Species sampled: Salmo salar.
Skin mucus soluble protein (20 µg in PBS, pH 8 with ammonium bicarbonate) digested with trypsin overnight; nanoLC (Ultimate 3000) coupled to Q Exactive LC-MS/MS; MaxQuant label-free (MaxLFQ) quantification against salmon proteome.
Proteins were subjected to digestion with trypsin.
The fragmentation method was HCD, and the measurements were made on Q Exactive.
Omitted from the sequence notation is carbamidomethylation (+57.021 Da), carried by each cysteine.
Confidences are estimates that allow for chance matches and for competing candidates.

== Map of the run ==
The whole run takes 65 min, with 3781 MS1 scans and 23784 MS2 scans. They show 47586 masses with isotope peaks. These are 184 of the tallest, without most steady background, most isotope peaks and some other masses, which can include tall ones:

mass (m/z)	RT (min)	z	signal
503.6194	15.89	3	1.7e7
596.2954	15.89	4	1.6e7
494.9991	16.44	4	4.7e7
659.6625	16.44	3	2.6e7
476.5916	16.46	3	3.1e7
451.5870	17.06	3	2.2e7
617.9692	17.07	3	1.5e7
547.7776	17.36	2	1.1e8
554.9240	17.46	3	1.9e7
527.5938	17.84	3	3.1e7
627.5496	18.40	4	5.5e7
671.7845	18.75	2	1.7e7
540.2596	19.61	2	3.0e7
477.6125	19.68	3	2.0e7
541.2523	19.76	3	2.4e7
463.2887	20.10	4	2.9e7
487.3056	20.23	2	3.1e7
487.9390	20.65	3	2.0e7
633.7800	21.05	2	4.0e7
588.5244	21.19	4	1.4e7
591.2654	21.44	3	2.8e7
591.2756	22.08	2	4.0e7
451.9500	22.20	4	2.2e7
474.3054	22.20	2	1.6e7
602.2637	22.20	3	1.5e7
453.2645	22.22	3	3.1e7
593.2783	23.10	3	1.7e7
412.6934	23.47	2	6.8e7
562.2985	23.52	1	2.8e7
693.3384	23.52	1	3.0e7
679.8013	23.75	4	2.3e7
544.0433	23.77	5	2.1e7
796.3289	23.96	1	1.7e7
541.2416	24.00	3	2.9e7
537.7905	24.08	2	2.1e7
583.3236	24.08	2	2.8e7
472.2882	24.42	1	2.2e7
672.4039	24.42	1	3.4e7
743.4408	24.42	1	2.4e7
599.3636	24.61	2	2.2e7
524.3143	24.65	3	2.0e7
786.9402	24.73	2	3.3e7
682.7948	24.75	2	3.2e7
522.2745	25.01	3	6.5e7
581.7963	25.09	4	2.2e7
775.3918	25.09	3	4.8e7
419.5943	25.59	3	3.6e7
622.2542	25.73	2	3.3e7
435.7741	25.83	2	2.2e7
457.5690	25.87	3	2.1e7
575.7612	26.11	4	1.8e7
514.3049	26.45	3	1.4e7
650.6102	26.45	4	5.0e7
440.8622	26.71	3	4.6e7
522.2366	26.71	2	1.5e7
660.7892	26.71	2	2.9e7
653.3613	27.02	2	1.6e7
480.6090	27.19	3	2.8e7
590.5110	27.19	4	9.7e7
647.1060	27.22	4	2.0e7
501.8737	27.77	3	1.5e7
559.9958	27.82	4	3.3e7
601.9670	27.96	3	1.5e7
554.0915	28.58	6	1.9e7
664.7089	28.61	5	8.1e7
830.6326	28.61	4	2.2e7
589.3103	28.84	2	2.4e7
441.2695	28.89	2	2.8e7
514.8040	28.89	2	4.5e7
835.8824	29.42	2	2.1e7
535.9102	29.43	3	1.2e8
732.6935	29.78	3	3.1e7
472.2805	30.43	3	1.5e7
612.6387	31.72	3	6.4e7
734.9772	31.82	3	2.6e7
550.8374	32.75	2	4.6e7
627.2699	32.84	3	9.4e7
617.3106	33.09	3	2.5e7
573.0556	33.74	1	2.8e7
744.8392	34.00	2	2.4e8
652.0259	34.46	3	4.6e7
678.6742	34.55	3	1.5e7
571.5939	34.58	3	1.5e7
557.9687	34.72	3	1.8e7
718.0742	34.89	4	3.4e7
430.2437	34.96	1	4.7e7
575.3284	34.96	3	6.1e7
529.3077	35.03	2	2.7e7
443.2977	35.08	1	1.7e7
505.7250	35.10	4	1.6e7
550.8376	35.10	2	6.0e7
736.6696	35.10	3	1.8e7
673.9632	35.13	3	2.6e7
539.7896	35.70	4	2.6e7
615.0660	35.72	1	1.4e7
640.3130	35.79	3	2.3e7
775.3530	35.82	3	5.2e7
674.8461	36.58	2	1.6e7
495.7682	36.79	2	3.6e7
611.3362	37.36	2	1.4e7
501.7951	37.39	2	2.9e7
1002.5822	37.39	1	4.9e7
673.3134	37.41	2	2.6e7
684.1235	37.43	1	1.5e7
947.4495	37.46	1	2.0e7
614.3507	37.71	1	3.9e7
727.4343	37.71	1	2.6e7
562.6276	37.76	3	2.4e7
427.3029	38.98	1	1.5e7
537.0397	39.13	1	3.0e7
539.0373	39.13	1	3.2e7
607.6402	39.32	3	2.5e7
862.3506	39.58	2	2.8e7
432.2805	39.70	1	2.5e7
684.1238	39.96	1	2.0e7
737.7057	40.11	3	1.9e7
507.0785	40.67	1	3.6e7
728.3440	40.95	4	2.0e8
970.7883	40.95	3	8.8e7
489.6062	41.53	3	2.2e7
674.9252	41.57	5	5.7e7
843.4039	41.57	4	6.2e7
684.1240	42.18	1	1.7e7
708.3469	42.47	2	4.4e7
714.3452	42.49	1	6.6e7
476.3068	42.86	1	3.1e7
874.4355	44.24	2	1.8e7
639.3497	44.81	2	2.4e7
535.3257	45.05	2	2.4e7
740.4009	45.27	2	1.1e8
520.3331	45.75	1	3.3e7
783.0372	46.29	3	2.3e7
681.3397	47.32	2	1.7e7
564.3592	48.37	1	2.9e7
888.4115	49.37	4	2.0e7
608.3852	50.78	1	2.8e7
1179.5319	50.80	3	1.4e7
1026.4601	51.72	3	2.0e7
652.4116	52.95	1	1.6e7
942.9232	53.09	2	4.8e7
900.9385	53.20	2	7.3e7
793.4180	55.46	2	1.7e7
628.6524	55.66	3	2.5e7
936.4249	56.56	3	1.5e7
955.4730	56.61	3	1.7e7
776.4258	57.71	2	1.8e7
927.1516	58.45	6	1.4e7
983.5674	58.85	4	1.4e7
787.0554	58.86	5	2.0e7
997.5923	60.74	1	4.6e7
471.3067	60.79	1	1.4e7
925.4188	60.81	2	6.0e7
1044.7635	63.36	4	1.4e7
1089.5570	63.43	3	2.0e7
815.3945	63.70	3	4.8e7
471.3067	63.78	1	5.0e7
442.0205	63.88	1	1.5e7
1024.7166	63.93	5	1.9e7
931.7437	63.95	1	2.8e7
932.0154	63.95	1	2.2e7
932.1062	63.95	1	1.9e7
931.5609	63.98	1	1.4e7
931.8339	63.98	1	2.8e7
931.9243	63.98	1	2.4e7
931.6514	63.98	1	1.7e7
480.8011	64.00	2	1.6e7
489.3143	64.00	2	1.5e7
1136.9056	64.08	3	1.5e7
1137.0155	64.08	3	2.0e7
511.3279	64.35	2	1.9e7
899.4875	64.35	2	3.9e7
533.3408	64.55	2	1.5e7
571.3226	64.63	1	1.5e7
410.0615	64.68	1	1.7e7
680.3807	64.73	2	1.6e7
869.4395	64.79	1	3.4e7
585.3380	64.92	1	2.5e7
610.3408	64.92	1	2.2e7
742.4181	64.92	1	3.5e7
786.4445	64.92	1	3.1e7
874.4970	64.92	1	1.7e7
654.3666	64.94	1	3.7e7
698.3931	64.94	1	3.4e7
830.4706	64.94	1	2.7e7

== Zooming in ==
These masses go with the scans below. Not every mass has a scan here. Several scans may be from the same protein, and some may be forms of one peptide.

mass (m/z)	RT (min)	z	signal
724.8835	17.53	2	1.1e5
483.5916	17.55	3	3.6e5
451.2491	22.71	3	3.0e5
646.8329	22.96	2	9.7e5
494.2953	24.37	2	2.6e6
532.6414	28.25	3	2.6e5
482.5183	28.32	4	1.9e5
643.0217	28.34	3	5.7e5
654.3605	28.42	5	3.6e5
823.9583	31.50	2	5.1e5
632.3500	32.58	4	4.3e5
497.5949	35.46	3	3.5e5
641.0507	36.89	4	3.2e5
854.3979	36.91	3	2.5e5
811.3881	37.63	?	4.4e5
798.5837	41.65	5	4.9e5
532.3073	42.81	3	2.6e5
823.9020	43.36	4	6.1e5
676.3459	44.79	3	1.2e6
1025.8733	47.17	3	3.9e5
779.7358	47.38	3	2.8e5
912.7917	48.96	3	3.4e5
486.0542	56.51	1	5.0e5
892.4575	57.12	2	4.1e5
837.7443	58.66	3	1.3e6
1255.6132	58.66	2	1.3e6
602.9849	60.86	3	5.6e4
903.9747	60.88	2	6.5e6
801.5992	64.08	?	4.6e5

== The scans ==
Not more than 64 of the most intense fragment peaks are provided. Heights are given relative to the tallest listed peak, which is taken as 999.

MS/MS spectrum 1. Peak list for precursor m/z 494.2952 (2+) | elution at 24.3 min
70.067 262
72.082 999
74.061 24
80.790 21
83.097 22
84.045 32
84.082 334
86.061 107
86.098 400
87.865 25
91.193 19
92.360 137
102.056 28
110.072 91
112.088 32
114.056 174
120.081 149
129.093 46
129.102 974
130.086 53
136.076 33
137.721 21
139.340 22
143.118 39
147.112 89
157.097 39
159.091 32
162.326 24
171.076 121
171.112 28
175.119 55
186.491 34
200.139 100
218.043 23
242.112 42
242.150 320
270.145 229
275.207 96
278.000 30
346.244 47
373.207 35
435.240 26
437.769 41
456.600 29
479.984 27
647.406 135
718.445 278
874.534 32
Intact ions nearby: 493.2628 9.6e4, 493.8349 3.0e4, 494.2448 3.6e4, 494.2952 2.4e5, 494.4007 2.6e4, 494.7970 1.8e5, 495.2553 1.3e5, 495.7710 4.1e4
Rank 1: (ac)-AGVASTLAKK
Conf.: very high, 99%
Fragment assignments: y1 (147.112); y2 (275.207); y3 (346.244); y6 (647.406); y7 (718.445); y9 (874.534); y9^2 (437.769); b1 (114.056); b2 (171.076); b3 (270.145); y1-H2O (129.102); y1-NH3 (130.086); a1 (86.061); a3 (242.150); int. VA-CO (143.118); int. GV (157.097); int. VA (171.112); int. AK (200.139); int. ASTL (373.207); immonium V (72.082); immonium K-NH3 (84.082); immonium L/I (86.098)

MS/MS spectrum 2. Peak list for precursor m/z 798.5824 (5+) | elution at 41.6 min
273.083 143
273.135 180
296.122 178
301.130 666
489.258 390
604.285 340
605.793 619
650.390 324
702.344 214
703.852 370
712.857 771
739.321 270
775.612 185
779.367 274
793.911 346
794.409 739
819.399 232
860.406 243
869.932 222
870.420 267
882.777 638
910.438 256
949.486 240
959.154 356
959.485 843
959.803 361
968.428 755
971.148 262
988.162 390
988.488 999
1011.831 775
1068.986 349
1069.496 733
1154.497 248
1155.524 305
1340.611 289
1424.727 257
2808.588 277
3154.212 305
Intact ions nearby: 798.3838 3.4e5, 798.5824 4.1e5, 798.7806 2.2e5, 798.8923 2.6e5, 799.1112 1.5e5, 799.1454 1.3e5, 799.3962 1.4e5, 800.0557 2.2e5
Rank 1: HYHRLELCTLTPDTLTTDDVKHWSVSNYDGAWR via the M+2 peak
Conf.: high, 90%
Fragment assignments: y4 (489.258); y5 (604.285); y8 (968.428); y11 (1340.611); y12^2 (739.321); y15^2 (910.438); y18^2 (1068.986); b2 (301.130); b7 (949.486); b9^2 (605.793); b11 (1424.727); b11^2 (712.857); b6-NH3 (819.399); b11-H2O^2 (703.852); b14-H2O^2 (860.406); a2 (273.135); y18^2 13C (1069.496)

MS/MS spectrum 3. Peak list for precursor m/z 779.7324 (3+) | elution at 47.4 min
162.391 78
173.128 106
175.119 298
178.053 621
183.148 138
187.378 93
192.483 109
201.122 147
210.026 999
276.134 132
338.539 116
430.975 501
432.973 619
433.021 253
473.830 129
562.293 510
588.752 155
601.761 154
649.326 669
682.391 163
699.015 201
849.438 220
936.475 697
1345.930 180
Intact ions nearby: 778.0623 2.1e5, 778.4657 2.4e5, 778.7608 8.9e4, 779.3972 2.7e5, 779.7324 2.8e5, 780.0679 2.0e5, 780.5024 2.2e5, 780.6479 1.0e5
Rank 1: unassigned

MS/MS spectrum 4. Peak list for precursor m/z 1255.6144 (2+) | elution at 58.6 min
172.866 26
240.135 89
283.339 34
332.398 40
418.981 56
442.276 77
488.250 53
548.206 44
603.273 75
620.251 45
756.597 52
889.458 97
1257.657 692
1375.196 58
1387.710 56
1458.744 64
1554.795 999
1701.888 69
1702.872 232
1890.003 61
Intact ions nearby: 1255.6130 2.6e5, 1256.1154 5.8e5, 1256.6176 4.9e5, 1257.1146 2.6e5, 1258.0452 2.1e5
Rank 1: GSLFTDSTFPAEPASLGFNELGPR
Conf.: low, 60%
Fragment assignments: y4 (442.276); y8 (889.458); y12 (1257.657); y15 (1554.795); y16 (1701.888); b3-H2O (240.135); b5-H2O (488.250); b6-H2O (603.273)

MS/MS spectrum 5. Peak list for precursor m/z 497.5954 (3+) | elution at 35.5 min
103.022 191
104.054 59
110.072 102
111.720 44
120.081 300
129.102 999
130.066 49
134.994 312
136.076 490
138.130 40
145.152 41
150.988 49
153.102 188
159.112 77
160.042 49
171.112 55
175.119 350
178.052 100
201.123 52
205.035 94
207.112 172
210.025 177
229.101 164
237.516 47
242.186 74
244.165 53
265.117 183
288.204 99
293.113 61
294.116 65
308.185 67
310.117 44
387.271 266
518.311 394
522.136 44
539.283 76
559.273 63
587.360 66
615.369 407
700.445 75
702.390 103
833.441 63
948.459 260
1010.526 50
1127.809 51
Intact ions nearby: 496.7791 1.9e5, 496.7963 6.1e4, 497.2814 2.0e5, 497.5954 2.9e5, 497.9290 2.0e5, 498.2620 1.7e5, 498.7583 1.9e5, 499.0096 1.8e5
Rank 1: VSDLKDMSPMVLR
Conf.: very high, 99%
Fragment assignments: y1 (175.119); y2 (288.204); y3 (387.271); y4 (518.311); y5 (615.369); y5^2 (308.185); y6 (702.390); y7 (833.441); y8 (948.459); a2 (159.112); immonium M (104.054)

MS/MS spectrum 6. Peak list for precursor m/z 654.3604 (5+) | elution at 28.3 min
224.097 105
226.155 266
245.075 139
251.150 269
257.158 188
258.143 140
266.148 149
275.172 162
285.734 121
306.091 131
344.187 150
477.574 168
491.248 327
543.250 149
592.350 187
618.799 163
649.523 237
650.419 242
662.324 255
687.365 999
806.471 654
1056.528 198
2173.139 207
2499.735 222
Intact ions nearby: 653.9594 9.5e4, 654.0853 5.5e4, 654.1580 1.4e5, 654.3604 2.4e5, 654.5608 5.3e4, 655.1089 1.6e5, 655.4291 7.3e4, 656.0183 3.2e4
Rank 1: IGPKKPLPDHVSIVEPKDETIPSTPVSEQK via the M+2 peak
Conf.: low, 60%
Fragment assignments: y2 (275.172); y4 (491.248); y6 (687.365); y6^2 (344.187); y2-NH3 (258.143)

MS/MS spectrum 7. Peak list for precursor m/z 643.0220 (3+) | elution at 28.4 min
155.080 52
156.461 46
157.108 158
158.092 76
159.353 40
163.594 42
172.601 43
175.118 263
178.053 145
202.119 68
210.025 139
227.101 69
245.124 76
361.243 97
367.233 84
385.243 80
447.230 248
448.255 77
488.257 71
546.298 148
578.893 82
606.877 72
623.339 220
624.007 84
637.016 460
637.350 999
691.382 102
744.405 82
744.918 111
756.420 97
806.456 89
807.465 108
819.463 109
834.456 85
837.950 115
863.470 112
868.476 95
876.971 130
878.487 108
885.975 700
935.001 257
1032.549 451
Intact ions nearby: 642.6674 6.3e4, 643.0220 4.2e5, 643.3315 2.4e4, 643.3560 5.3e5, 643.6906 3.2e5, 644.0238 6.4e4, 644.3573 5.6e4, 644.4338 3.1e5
Rank 1: RPGELVSRPEFIVGGASR
Conf.: high, 90%
Fragment assignments: y1 (175.118); y5 (447.230); y6 (546.298); y8 (806.456); y10 (1032.549); y17^2 (885.975); b8^2 (448.255); b12^2 (691.382); b17^2 (876.971); y1-H2O (157.108); y1-NH3 (158.092); y2-NH3 (245.124); b8-NH3 (878.487); precursor-H2O^3 (637.016); precursor-NH3^3 (637.350); int. PG (155.080); int. PE (227.101)

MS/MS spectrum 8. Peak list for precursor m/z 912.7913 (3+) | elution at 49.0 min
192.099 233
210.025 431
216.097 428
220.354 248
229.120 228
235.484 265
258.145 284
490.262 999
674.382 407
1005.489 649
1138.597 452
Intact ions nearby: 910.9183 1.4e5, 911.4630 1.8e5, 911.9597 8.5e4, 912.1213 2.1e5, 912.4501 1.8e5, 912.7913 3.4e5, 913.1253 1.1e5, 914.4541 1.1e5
Rank 1: ALASGALLGCSIDITSQADSEAITNQK via the M+2 peak
Conf.: low, 60%
Fragment assignments: y4 (490.262); y6 (674.382); y9 (1005.489); y2-NH3 (258.145); int. SQ (216.097); int. ID (229.120)

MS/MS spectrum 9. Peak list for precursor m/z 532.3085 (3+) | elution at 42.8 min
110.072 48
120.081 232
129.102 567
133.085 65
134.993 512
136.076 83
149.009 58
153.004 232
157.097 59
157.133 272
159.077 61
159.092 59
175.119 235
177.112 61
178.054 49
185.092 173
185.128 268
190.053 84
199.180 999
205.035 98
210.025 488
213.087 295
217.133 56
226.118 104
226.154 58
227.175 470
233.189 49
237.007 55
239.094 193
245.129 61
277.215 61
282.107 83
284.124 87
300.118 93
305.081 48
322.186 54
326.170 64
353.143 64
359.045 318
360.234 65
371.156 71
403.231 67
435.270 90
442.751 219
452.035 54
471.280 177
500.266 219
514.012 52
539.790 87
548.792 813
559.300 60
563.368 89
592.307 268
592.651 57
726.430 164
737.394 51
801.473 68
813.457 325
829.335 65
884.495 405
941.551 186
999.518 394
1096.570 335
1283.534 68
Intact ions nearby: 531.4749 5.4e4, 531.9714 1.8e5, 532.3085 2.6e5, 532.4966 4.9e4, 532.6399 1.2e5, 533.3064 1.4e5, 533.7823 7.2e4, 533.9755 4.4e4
Rank 1: LLLASPDASYKLFR via the M+1 peak
Conf.: high, 90%
Fragment assignments: y1 (175.119); y2 (322.186); y3 (435.270); y4 (563.368); y5 (726.430); y6 (813.457); y7 (884.495); y7^2 (442.751); y8 (999.518); y8^2 (500.266); y9 (1096.570); y9^2 (548.792); y10^2 (592.307); b2 (227.175); y9-H2O^2 (539.790); a2 (199.180); int. SP-CO (157.097); int. LA-CO (157.133); int. AS (159.077); int. SP (185.092); int. LA (185.128); int. PD (213.087); int. SPD-H2O (282.107); int. PDA (284.124); int. SPD (300.118); int. ASPD (371.156); immonium F (120.081); immonium Y (136.076)

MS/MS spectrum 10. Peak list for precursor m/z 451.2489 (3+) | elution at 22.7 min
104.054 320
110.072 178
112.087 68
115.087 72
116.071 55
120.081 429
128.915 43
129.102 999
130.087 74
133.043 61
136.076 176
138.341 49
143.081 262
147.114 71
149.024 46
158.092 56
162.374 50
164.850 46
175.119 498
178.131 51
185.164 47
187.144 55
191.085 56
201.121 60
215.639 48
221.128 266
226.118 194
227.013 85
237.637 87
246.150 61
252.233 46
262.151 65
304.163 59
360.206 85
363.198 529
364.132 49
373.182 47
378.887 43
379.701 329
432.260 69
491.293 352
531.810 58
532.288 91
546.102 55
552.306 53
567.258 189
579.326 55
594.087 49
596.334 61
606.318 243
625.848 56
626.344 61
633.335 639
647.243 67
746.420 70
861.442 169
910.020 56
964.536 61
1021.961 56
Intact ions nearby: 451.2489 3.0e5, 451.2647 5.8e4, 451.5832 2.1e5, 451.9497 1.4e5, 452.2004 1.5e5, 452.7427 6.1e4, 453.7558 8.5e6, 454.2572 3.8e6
Rank 1: TFRLDLDKTSR
Conf.: very high, 99%
Fragment assignments: y1 (175.119); y2 (262.151); y3 (363.198); y4 (491.293); y4^2 (246.150); y5 (606.318); y6^2 (360.206); y9^2 (552.306); y10^2 (625.848); b5 (633.335); b6 (746.420); b7 (861.442); y1-NH3 (158.092); y4-NH3^2 (237.637); a2 (221.128); int. FRLD (532.288); immonium R-NH3 (112.087); immonium F (120.081); y10^2 13C (626.344)

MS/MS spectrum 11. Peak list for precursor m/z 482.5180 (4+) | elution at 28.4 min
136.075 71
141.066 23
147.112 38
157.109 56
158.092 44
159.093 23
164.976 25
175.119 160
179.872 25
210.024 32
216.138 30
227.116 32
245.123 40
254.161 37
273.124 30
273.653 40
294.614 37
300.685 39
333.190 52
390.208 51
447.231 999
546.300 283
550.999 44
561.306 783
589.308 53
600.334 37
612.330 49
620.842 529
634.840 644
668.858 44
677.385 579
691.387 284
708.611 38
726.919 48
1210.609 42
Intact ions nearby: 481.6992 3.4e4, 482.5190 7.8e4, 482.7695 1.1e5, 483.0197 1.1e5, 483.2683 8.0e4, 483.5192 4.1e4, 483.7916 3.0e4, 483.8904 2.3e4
Same neutral mass as scan 7, in a different charge state and at about the same time. Recurring here: scan 7's b12^2, y1, y5 and y6.
Rank 1: RPGELVSRPEFIVGGASR
Conf.: high, 90%
Fragment assignments: y1 (175.119); y3 (333.190); y4 (390.208); y5 (447.231); y6 (546.300); y6^2 (273.653); b2 (254.161); b10^2 (561.306); b11^2 (634.840); b12^2 (691.387); y1-H2O (157.109); y1-NH3 (158.092); y2-NH3 (245.123)

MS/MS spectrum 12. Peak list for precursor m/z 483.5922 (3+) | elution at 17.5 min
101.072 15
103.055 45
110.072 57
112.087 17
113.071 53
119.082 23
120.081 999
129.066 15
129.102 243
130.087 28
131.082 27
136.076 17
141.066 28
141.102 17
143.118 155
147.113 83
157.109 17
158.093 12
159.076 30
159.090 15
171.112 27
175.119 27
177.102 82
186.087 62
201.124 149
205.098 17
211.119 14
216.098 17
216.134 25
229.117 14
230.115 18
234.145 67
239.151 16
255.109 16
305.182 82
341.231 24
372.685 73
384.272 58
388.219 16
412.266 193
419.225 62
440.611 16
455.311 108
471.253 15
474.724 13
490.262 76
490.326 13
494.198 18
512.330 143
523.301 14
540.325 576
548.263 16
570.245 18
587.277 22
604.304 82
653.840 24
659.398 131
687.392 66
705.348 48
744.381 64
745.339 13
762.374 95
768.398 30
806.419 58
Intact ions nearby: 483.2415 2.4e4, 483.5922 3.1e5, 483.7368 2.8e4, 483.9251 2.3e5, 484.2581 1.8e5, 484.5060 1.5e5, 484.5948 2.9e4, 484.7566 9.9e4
Rank 1: RALAAGFGTNANASK
Conf.: very high, 99%
Fragment assignments: y1 (147.113); y2 (234.145); y3 (305.182); y4 (419.225); y5 (490.262); y6 (604.304); y7 (705.348); y8 (762.374); b3 (341.231); b4 (412.266); b6 (540.325); b7 (687.392); y1-H2O (129.102); y1-NH3 (130.087); y2-H2O (216.134); y6-NH3 (587.277); y8-H2O^2 (372.685); b2-NH3 (211.119); b6-NH3 (523.301); b10-H2O^2 (471.253); a4 (384.272); a6 (512.330); a7 (659.398); int. AG-CO (101.072); int. AG (129.066); int. GT-CO (131.082); int. GT-H2O (141.066); int. NA-CO (158.093); int. GT (159.076); int. GF-CO (177.102); int. NA (186.087); int. GF (205.098); int. TN (216.098); immonium R-NH3 (112.087); immonium F (120.081)

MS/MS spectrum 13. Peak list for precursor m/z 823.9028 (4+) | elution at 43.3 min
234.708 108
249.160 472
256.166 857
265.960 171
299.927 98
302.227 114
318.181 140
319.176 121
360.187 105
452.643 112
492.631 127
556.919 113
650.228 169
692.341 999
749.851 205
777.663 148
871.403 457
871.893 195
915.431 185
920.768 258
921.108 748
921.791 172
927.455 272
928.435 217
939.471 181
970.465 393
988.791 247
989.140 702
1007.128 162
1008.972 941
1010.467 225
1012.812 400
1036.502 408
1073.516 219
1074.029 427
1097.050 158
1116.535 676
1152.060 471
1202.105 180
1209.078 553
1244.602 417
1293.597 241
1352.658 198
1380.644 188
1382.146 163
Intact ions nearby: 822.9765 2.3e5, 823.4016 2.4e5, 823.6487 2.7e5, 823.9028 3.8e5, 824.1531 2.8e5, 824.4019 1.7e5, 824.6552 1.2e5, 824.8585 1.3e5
Rank 1: ALAAGFGTNANASKYLNQDFESLRSECLSR via the M+2 peak
Conf.: high, 90%
Fragment assignments: y11^2 (692.341); y12^2 (749.851); y15^2 (927.455); y16^2 (1008.972); y18^2 (1116.535); y19^2 (1152.060); y20^2 (1209.078); y21^2 (1244.602); y24^2 (1380.644); y24^3 (920.768); y26^3 (988.791); b3 (256.166); b28^3 (1010.467); b11-H2O (970.465); y24^3 13C (921.108)

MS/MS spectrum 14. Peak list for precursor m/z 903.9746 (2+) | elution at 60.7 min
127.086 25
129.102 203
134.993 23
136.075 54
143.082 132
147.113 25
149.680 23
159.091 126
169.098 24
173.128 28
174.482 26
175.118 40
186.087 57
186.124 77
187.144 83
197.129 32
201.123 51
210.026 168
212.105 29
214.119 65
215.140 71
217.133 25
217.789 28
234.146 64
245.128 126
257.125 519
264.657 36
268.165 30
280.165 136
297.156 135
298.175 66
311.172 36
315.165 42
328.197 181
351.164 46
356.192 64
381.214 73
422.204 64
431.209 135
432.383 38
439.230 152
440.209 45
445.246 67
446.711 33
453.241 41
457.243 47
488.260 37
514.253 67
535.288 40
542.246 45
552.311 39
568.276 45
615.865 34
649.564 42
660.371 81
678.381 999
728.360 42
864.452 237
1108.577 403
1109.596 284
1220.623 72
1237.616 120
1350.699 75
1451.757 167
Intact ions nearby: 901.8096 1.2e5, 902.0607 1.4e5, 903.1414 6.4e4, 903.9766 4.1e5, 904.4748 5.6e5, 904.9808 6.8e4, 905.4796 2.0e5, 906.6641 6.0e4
Rank 1: AANVTIEPFWPSLFSK
Conf.: very high, 99%
Fragment assignments: y1 (147.113); y2 (234.146); y3 (381.214); y6 (678.381); y7 (864.452); y9 (1108.577); y10 (1237.616); y11 (1350.699); y12 (1451.757); b2 (143.082); b3 (257.125); b4 (356.192); b5 (457.243); y1-H2O (129.102); y6-H2O (660.371); b5-H2O (439.230); b5-NH3 (440.209); b6-H2O (552.311); a4 (328.197); int. VT-CO (173.128); int. AN (186.087); int. NV-CO (186.124); int. TI-CO (187.144); int. TI-H2O (197.129); int. VT (201.123); int. NV (214.119); int. TI (215.140); int. PF-CO (217.133); int. PF (245.128); int. PSL-H2O (280.165); int. NVT-H2O (297.156); int. PSL (298.175); int. NVT (315.165); int. PFW (431.209); int. PSLF (445.246); immonium W (159.091)

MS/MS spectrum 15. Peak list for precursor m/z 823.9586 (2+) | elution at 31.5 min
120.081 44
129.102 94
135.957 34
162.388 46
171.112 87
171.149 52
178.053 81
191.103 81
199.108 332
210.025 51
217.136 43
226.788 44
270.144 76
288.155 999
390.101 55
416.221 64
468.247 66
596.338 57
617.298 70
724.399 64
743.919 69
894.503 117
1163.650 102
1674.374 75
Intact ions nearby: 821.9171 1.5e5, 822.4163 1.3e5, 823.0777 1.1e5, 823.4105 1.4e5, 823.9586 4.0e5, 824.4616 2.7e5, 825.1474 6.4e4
Rank 1: GAKPEAAVVAPATPVPTA
Conf.: high, 90%
Fragment assignments: y2 (191.103); y3 (288.155); b8 (724.399); b10 (894.503); b13 (1163.650); y3-H2O (270.144); int. AV (171.112); int. TP (199.108); int. PEAAV (468.247)

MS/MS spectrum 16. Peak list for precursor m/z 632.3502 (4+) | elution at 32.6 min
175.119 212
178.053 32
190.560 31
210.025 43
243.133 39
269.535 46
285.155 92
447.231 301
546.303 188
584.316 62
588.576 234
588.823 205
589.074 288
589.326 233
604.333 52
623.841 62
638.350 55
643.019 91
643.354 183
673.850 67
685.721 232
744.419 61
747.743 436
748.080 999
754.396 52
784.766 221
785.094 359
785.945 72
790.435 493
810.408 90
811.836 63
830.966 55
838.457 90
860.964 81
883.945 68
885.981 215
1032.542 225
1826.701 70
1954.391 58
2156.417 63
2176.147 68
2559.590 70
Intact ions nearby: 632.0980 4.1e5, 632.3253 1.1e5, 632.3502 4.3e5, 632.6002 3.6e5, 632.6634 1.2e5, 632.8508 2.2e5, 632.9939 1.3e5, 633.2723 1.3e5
Rank 1: GVQWKRPGELVSRPEFIVGGASR via the M+1 peak
Conf.: very high, 99%
Fragment assignments: y1 (175.119); y5 (447.231); y6 (546.303); y10 (1032.542); y12^2 (638.350); y14^2 (744.419); y17^2 (885.981); y18^3 (643.019); y19^3 (685.721); y20^3 (747.743); y21^3 (790.435); b3 (285.155); b20-NH3 (2176.147); int. EL (243.133); y18^3 13C (643.354); y20^3 13C (748.080)

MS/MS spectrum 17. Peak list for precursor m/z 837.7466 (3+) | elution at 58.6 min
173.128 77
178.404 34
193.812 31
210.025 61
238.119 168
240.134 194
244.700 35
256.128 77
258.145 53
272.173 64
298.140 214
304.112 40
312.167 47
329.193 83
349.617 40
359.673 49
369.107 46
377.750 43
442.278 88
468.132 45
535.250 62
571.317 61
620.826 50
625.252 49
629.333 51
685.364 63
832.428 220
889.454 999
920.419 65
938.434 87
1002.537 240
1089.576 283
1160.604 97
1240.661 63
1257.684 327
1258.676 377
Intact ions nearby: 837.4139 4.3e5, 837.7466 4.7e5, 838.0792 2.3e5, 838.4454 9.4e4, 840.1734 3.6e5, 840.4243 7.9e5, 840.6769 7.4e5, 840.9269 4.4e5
Rank 1: GSLFTDSTFPAEPASLGFNELGPR via the M+1 peak
Conf.: very high, 99%
Fragment assignments: y2 (272.173); y3 (329.193); y4 (442.278); y5 (571.317); y6 (685.364); y7 (832.428); y8 (889.454); y9 (1002.537); y10 (1089.576); y11 (1160.604); y12^2 (629.333); b3 (258.145); y3-NH3 (312.167); y12-NH3^2 (620.826); b3-H2O (240.134); b9-H2O (938.434); int. PAS-H2O (238.119); int. PAS (256.128); int. PAE (298.140); int. TDS (304.112)

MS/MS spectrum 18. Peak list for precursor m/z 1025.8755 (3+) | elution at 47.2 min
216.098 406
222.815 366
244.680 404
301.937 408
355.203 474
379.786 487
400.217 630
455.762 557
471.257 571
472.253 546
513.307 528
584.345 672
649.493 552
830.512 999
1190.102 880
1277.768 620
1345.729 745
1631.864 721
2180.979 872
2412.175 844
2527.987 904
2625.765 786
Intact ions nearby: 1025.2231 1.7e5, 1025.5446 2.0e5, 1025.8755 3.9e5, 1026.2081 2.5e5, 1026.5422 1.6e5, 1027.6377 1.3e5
Rank 1: ALASGALLGCSIDITSQADSEAITNQKLVK via the M+1 peak
Conf.: low, 60%
Fragment assignments: y7 (830.512); y12 (1345.729); y15 (1631.864); b5 (400.217); b6 (471.257); b7 (584.345); int. ASG (216.098); int. TNQK (472.253)

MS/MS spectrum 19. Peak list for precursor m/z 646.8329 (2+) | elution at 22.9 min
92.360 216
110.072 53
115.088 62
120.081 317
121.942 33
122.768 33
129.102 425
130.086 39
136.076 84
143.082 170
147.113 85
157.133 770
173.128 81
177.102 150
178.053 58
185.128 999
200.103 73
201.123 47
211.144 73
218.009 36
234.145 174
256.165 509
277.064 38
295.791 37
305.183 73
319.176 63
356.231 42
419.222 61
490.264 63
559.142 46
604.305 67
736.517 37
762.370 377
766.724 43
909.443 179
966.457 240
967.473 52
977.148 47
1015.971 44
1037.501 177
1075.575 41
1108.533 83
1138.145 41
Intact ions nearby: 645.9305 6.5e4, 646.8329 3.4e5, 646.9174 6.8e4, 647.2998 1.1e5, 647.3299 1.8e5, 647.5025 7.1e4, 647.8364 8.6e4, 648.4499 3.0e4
Against scan 12, this peptide measures about 156.10 Da lighter. Shared peaks include that scan's y1, y2, y3, y4, y5, y6 and y8. Shifted by that mass: scan 12's b3 to 185.128 (b2 here), b4 to 256.165 (b3 here).
Rank 1: ALAAGFGTNANASK
Conf.: very high, 99%
Fragment assignments: y1 (147.113); y2 (234.145); y3 (305.183); y4 (419.222); y5 (490.264); y6 (604.305); y8 (762.370); y9 (909.443); y10 (966.457); y11 (1037.501); y12 (1108.533); b2 (185.128); b3 (256.165); y1-H2O (129.102); y1-NH3 (130.086); a2 (157.133); int. AA-CO (115.088); int. AA (143.082); int. AAG (200.103); immonium F (120.081)

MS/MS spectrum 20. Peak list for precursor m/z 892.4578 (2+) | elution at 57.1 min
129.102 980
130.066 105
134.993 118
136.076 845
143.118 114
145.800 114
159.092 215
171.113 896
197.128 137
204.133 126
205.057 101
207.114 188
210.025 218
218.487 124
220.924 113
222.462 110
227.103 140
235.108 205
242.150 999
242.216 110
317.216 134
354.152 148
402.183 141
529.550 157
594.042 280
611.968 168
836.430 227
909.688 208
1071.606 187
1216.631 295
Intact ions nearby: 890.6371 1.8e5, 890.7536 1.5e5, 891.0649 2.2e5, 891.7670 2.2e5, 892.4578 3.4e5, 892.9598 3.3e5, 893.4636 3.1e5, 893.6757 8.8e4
Rank 1: AVAYYPDMVNMIVLGK
Conf.: high, 90%
Fragment assignments: y2 (204.133); y3 (317.216); y11 (1216.631); b2 (171.113); b3 (242.150); y1-H2O (129.102); a2 (143.118); int. AY (235.108); immonium Y (136.076)

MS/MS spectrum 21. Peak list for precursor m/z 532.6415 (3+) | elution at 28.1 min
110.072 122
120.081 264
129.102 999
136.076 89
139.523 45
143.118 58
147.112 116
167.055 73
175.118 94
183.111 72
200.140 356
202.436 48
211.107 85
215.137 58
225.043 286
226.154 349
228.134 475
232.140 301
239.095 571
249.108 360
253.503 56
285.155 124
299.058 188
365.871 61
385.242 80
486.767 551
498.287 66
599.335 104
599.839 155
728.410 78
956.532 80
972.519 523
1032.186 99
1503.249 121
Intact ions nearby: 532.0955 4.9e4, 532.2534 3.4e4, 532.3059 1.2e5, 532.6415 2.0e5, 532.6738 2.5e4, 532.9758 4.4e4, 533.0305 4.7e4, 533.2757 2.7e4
Rank 1: NLGIPKPFGPKVDGR via the M+1 peak
Conf.: very high, 99%
Fragment assignments: y1 (175.118); y2 (232.140); y7 (728.410); y9 (972.519); y9^2 (486.767); y11^2 (599.335); b2 (228.134); b3 (285.155); b2-NH3 (211.107); a2 (200.140); int. PK (226.154); immonium F (120.081); y11^2 13C (599.839)

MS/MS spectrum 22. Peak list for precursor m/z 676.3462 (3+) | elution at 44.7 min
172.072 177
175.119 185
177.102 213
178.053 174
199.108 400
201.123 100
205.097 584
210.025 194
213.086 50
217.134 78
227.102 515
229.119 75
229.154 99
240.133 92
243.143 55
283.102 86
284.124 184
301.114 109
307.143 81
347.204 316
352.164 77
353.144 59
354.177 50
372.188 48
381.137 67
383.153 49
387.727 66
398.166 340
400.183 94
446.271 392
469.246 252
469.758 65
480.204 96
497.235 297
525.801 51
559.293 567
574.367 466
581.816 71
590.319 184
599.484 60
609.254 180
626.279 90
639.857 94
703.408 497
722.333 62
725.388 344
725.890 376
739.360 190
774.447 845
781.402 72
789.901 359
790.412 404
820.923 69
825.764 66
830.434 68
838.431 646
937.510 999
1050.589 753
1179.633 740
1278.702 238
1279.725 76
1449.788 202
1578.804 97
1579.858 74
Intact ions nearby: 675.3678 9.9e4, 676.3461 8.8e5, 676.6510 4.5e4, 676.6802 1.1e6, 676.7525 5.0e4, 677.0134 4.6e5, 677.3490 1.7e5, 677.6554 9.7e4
Rank 1: FGFPEGNVELYAEKVATR
Conf.: very high, 99%
Fragment assignments: y1 (175.119); y3 (347.204); y4 (446.271); y5 (574.367); y6 (703.408); y7 (774.447); y7^2 (387.727); y8 (937.510); y9 (1050.589); y9^2 (525.801); y10 (1179.633); y10^2 (590.319); y11 (1278.702); y11^2 (639.857); y13^2 (725.388); y14 (1578.804); y14^2 (789.901); y15^2 (838.431); y15^3 (559.293); b2 (205.097); b3 (352.164); y14-NH3^2 (781.402); a2 (177.102); int. GN (172.072); int. PE-CO (199.108); int. VE-CO (201.123); int. PE (227.102); int. VE (229.119); int. EGN-H2O (283.102); int. PEG (284.124); int. EGN (301.114); int. PEGN (398.166); int. EGNV (400.183); int. PEGNV (497.235); int. PEGNVE (626.279); y13^2 13C (725.890)

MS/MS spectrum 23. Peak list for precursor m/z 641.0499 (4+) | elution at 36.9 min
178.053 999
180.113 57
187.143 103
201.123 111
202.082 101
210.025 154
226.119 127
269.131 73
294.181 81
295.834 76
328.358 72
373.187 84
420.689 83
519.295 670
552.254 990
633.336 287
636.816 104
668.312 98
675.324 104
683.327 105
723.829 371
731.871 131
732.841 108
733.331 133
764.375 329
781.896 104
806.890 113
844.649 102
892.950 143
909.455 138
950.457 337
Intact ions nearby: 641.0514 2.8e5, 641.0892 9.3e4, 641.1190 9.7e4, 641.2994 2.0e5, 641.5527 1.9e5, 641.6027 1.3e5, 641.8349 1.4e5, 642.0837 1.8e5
Rank 1: KGSTAGGCRNNPYTFWMNPQFK
Conf.: high, 90%
Fragment assignments: y2 (294.181); y4 (519.295); y5 (633.336); y6 (764.375); y7 (950.457); y15^3 (668.312); b11^2 (552.254); b14^2 (732.841); b14-H2O^2 (723.829); int. PQ (226.119); int. PQF (373.187)

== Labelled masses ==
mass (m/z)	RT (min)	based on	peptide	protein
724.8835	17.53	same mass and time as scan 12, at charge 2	RALAAGFGTNANASK	calpain-2 (A0A1S3Q7N2)
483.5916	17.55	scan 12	RALAAGFGTNANASK	calpain-2 (A0A1S3Q7N2)
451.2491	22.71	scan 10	TFRLDLDKTSR	protein-arginine deiminase (A0A1S3P3M8)
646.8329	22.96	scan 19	ALAAGFGTNANASK	calpain-2 (A0A1S3Q7N2)
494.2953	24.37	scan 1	(ac)-AGVASTLAKK	calpain-2 (A0A1S3Q7N2)
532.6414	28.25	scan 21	NLGIPKPFGPKVDGR via the M+1 peak	protein-arginine deiminase (A0A1S3P3M8)
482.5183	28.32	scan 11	RPGELVSRPEFIVGGASR	calpain-2 (A0A1S3Q7N2)
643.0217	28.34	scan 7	RPGELVSRPEFIVGGASR	calpain-2 (A0A1S3Q7N2)
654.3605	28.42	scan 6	IGPKKPLPDHVSIVEPKDETIPSTPVSEQK via the M+2 peak (uncertain)	DNA-(apurinic or apyrimidinic site) lyase (B5DGY4), if the peptide is right
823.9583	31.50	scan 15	GAKPEAAVVAPATPVPTA	a variant or close relative of DNA-(apurinic or apyrimidinic site) lyase (B5DGY4)
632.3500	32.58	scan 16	GVQWKRPGELVSRPEFIVGGASR via the M+1 peak	calpain-2 (A0A1S3Q7N2)
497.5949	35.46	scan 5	VSDLKDMSPMVLR	protein-arginine deiminase (A0A1S3P3M8)
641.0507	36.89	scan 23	KGSTAGGCRNNPYTFWMNPQFK	calpain-2 (A0A1S3Q7N2)
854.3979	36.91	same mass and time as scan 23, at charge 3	KGSTAGGCRNNPYTFWMNPQFK	calpain-2 (A0A1S3Q7N2)
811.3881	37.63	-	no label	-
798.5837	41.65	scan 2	HYHRLELCTLTPDTLTTDDVKHWSVSNYDGAWR via the M+2 peak	calpain-2 (A0A1S3Q7N2)
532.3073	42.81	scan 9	LLLASPDASYKLFR via the M+1 peak	protein-arginine deiminase (A0A1S3P3M8)
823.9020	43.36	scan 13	ALAAGFGTNANASKYLNQDFESLRSECLSR via the M+2 peak	calpain-2 (A0A1S3Q7N2)
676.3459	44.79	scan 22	FGFPEGNVELYAEKVATR	DNA-(apurinic or apyrimidinic site) lyase (B5DGY4)
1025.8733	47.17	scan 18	ALASGALLGCSIDITSQADSEAITNQKLVK via the M+1 peak (uncertain)	calpain-2 (A0A1S3Q7N2), if the peptide is right
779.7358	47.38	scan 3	no label	-
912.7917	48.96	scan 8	ALASGALLGCSIDITSQADSEAITNQK via the M+2 peak (uncertain)	calpain-2 (A0A1S3Q7N2), if the peptide is right
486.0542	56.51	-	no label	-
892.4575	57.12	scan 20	AVAYYPDMVNMIVLGK	protein-arginine deiminase (A0A1S3P3M8)
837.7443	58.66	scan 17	GSLFTDSTFPAEPASLGFNELGPR via the M+1 peak	calpain-2 (A0A1S3Q7N2)
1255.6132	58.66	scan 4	GSLFTDSTFPAEPASLGFNELGPR (uncertain)	calpain-2 (A0A1S3Q7N2), if the peptide is right
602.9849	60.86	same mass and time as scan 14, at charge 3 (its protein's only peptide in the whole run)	AANVTIEPFWPSLFSK	RLA1 (rests on one peptide)
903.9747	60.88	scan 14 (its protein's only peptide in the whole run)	AANVTIEPFWPSLFSK	RLA1 (rests on one peptide)
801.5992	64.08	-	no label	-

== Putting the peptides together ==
- Scans 1, 2, 7, 11, 12, 13, 16, 17, 19 and 23: 9 peptides of calpain-2 (LOC106589959, A0A1S3Q7N2). These scans cover residues 2-66, 72-94 and 333-387 of its 699 residues. Scans 4, 8 and 18 may belong here too.
- Scans 5, 9, 10, 20 and 21: 5 peptides of protein-arginine deiminase (LOC106583007, A0A1S3P3M8). These scans cover residues 34-44, 197-209, 526-539 and 614-644 of its 698 residues.
- Scans 15 and 22: 2 peptides of DNA-(apurinic or apyrimidinic site) lyase (LOC106580973, B5DGY4) or of its close relatives. Scan 6 may belong here too.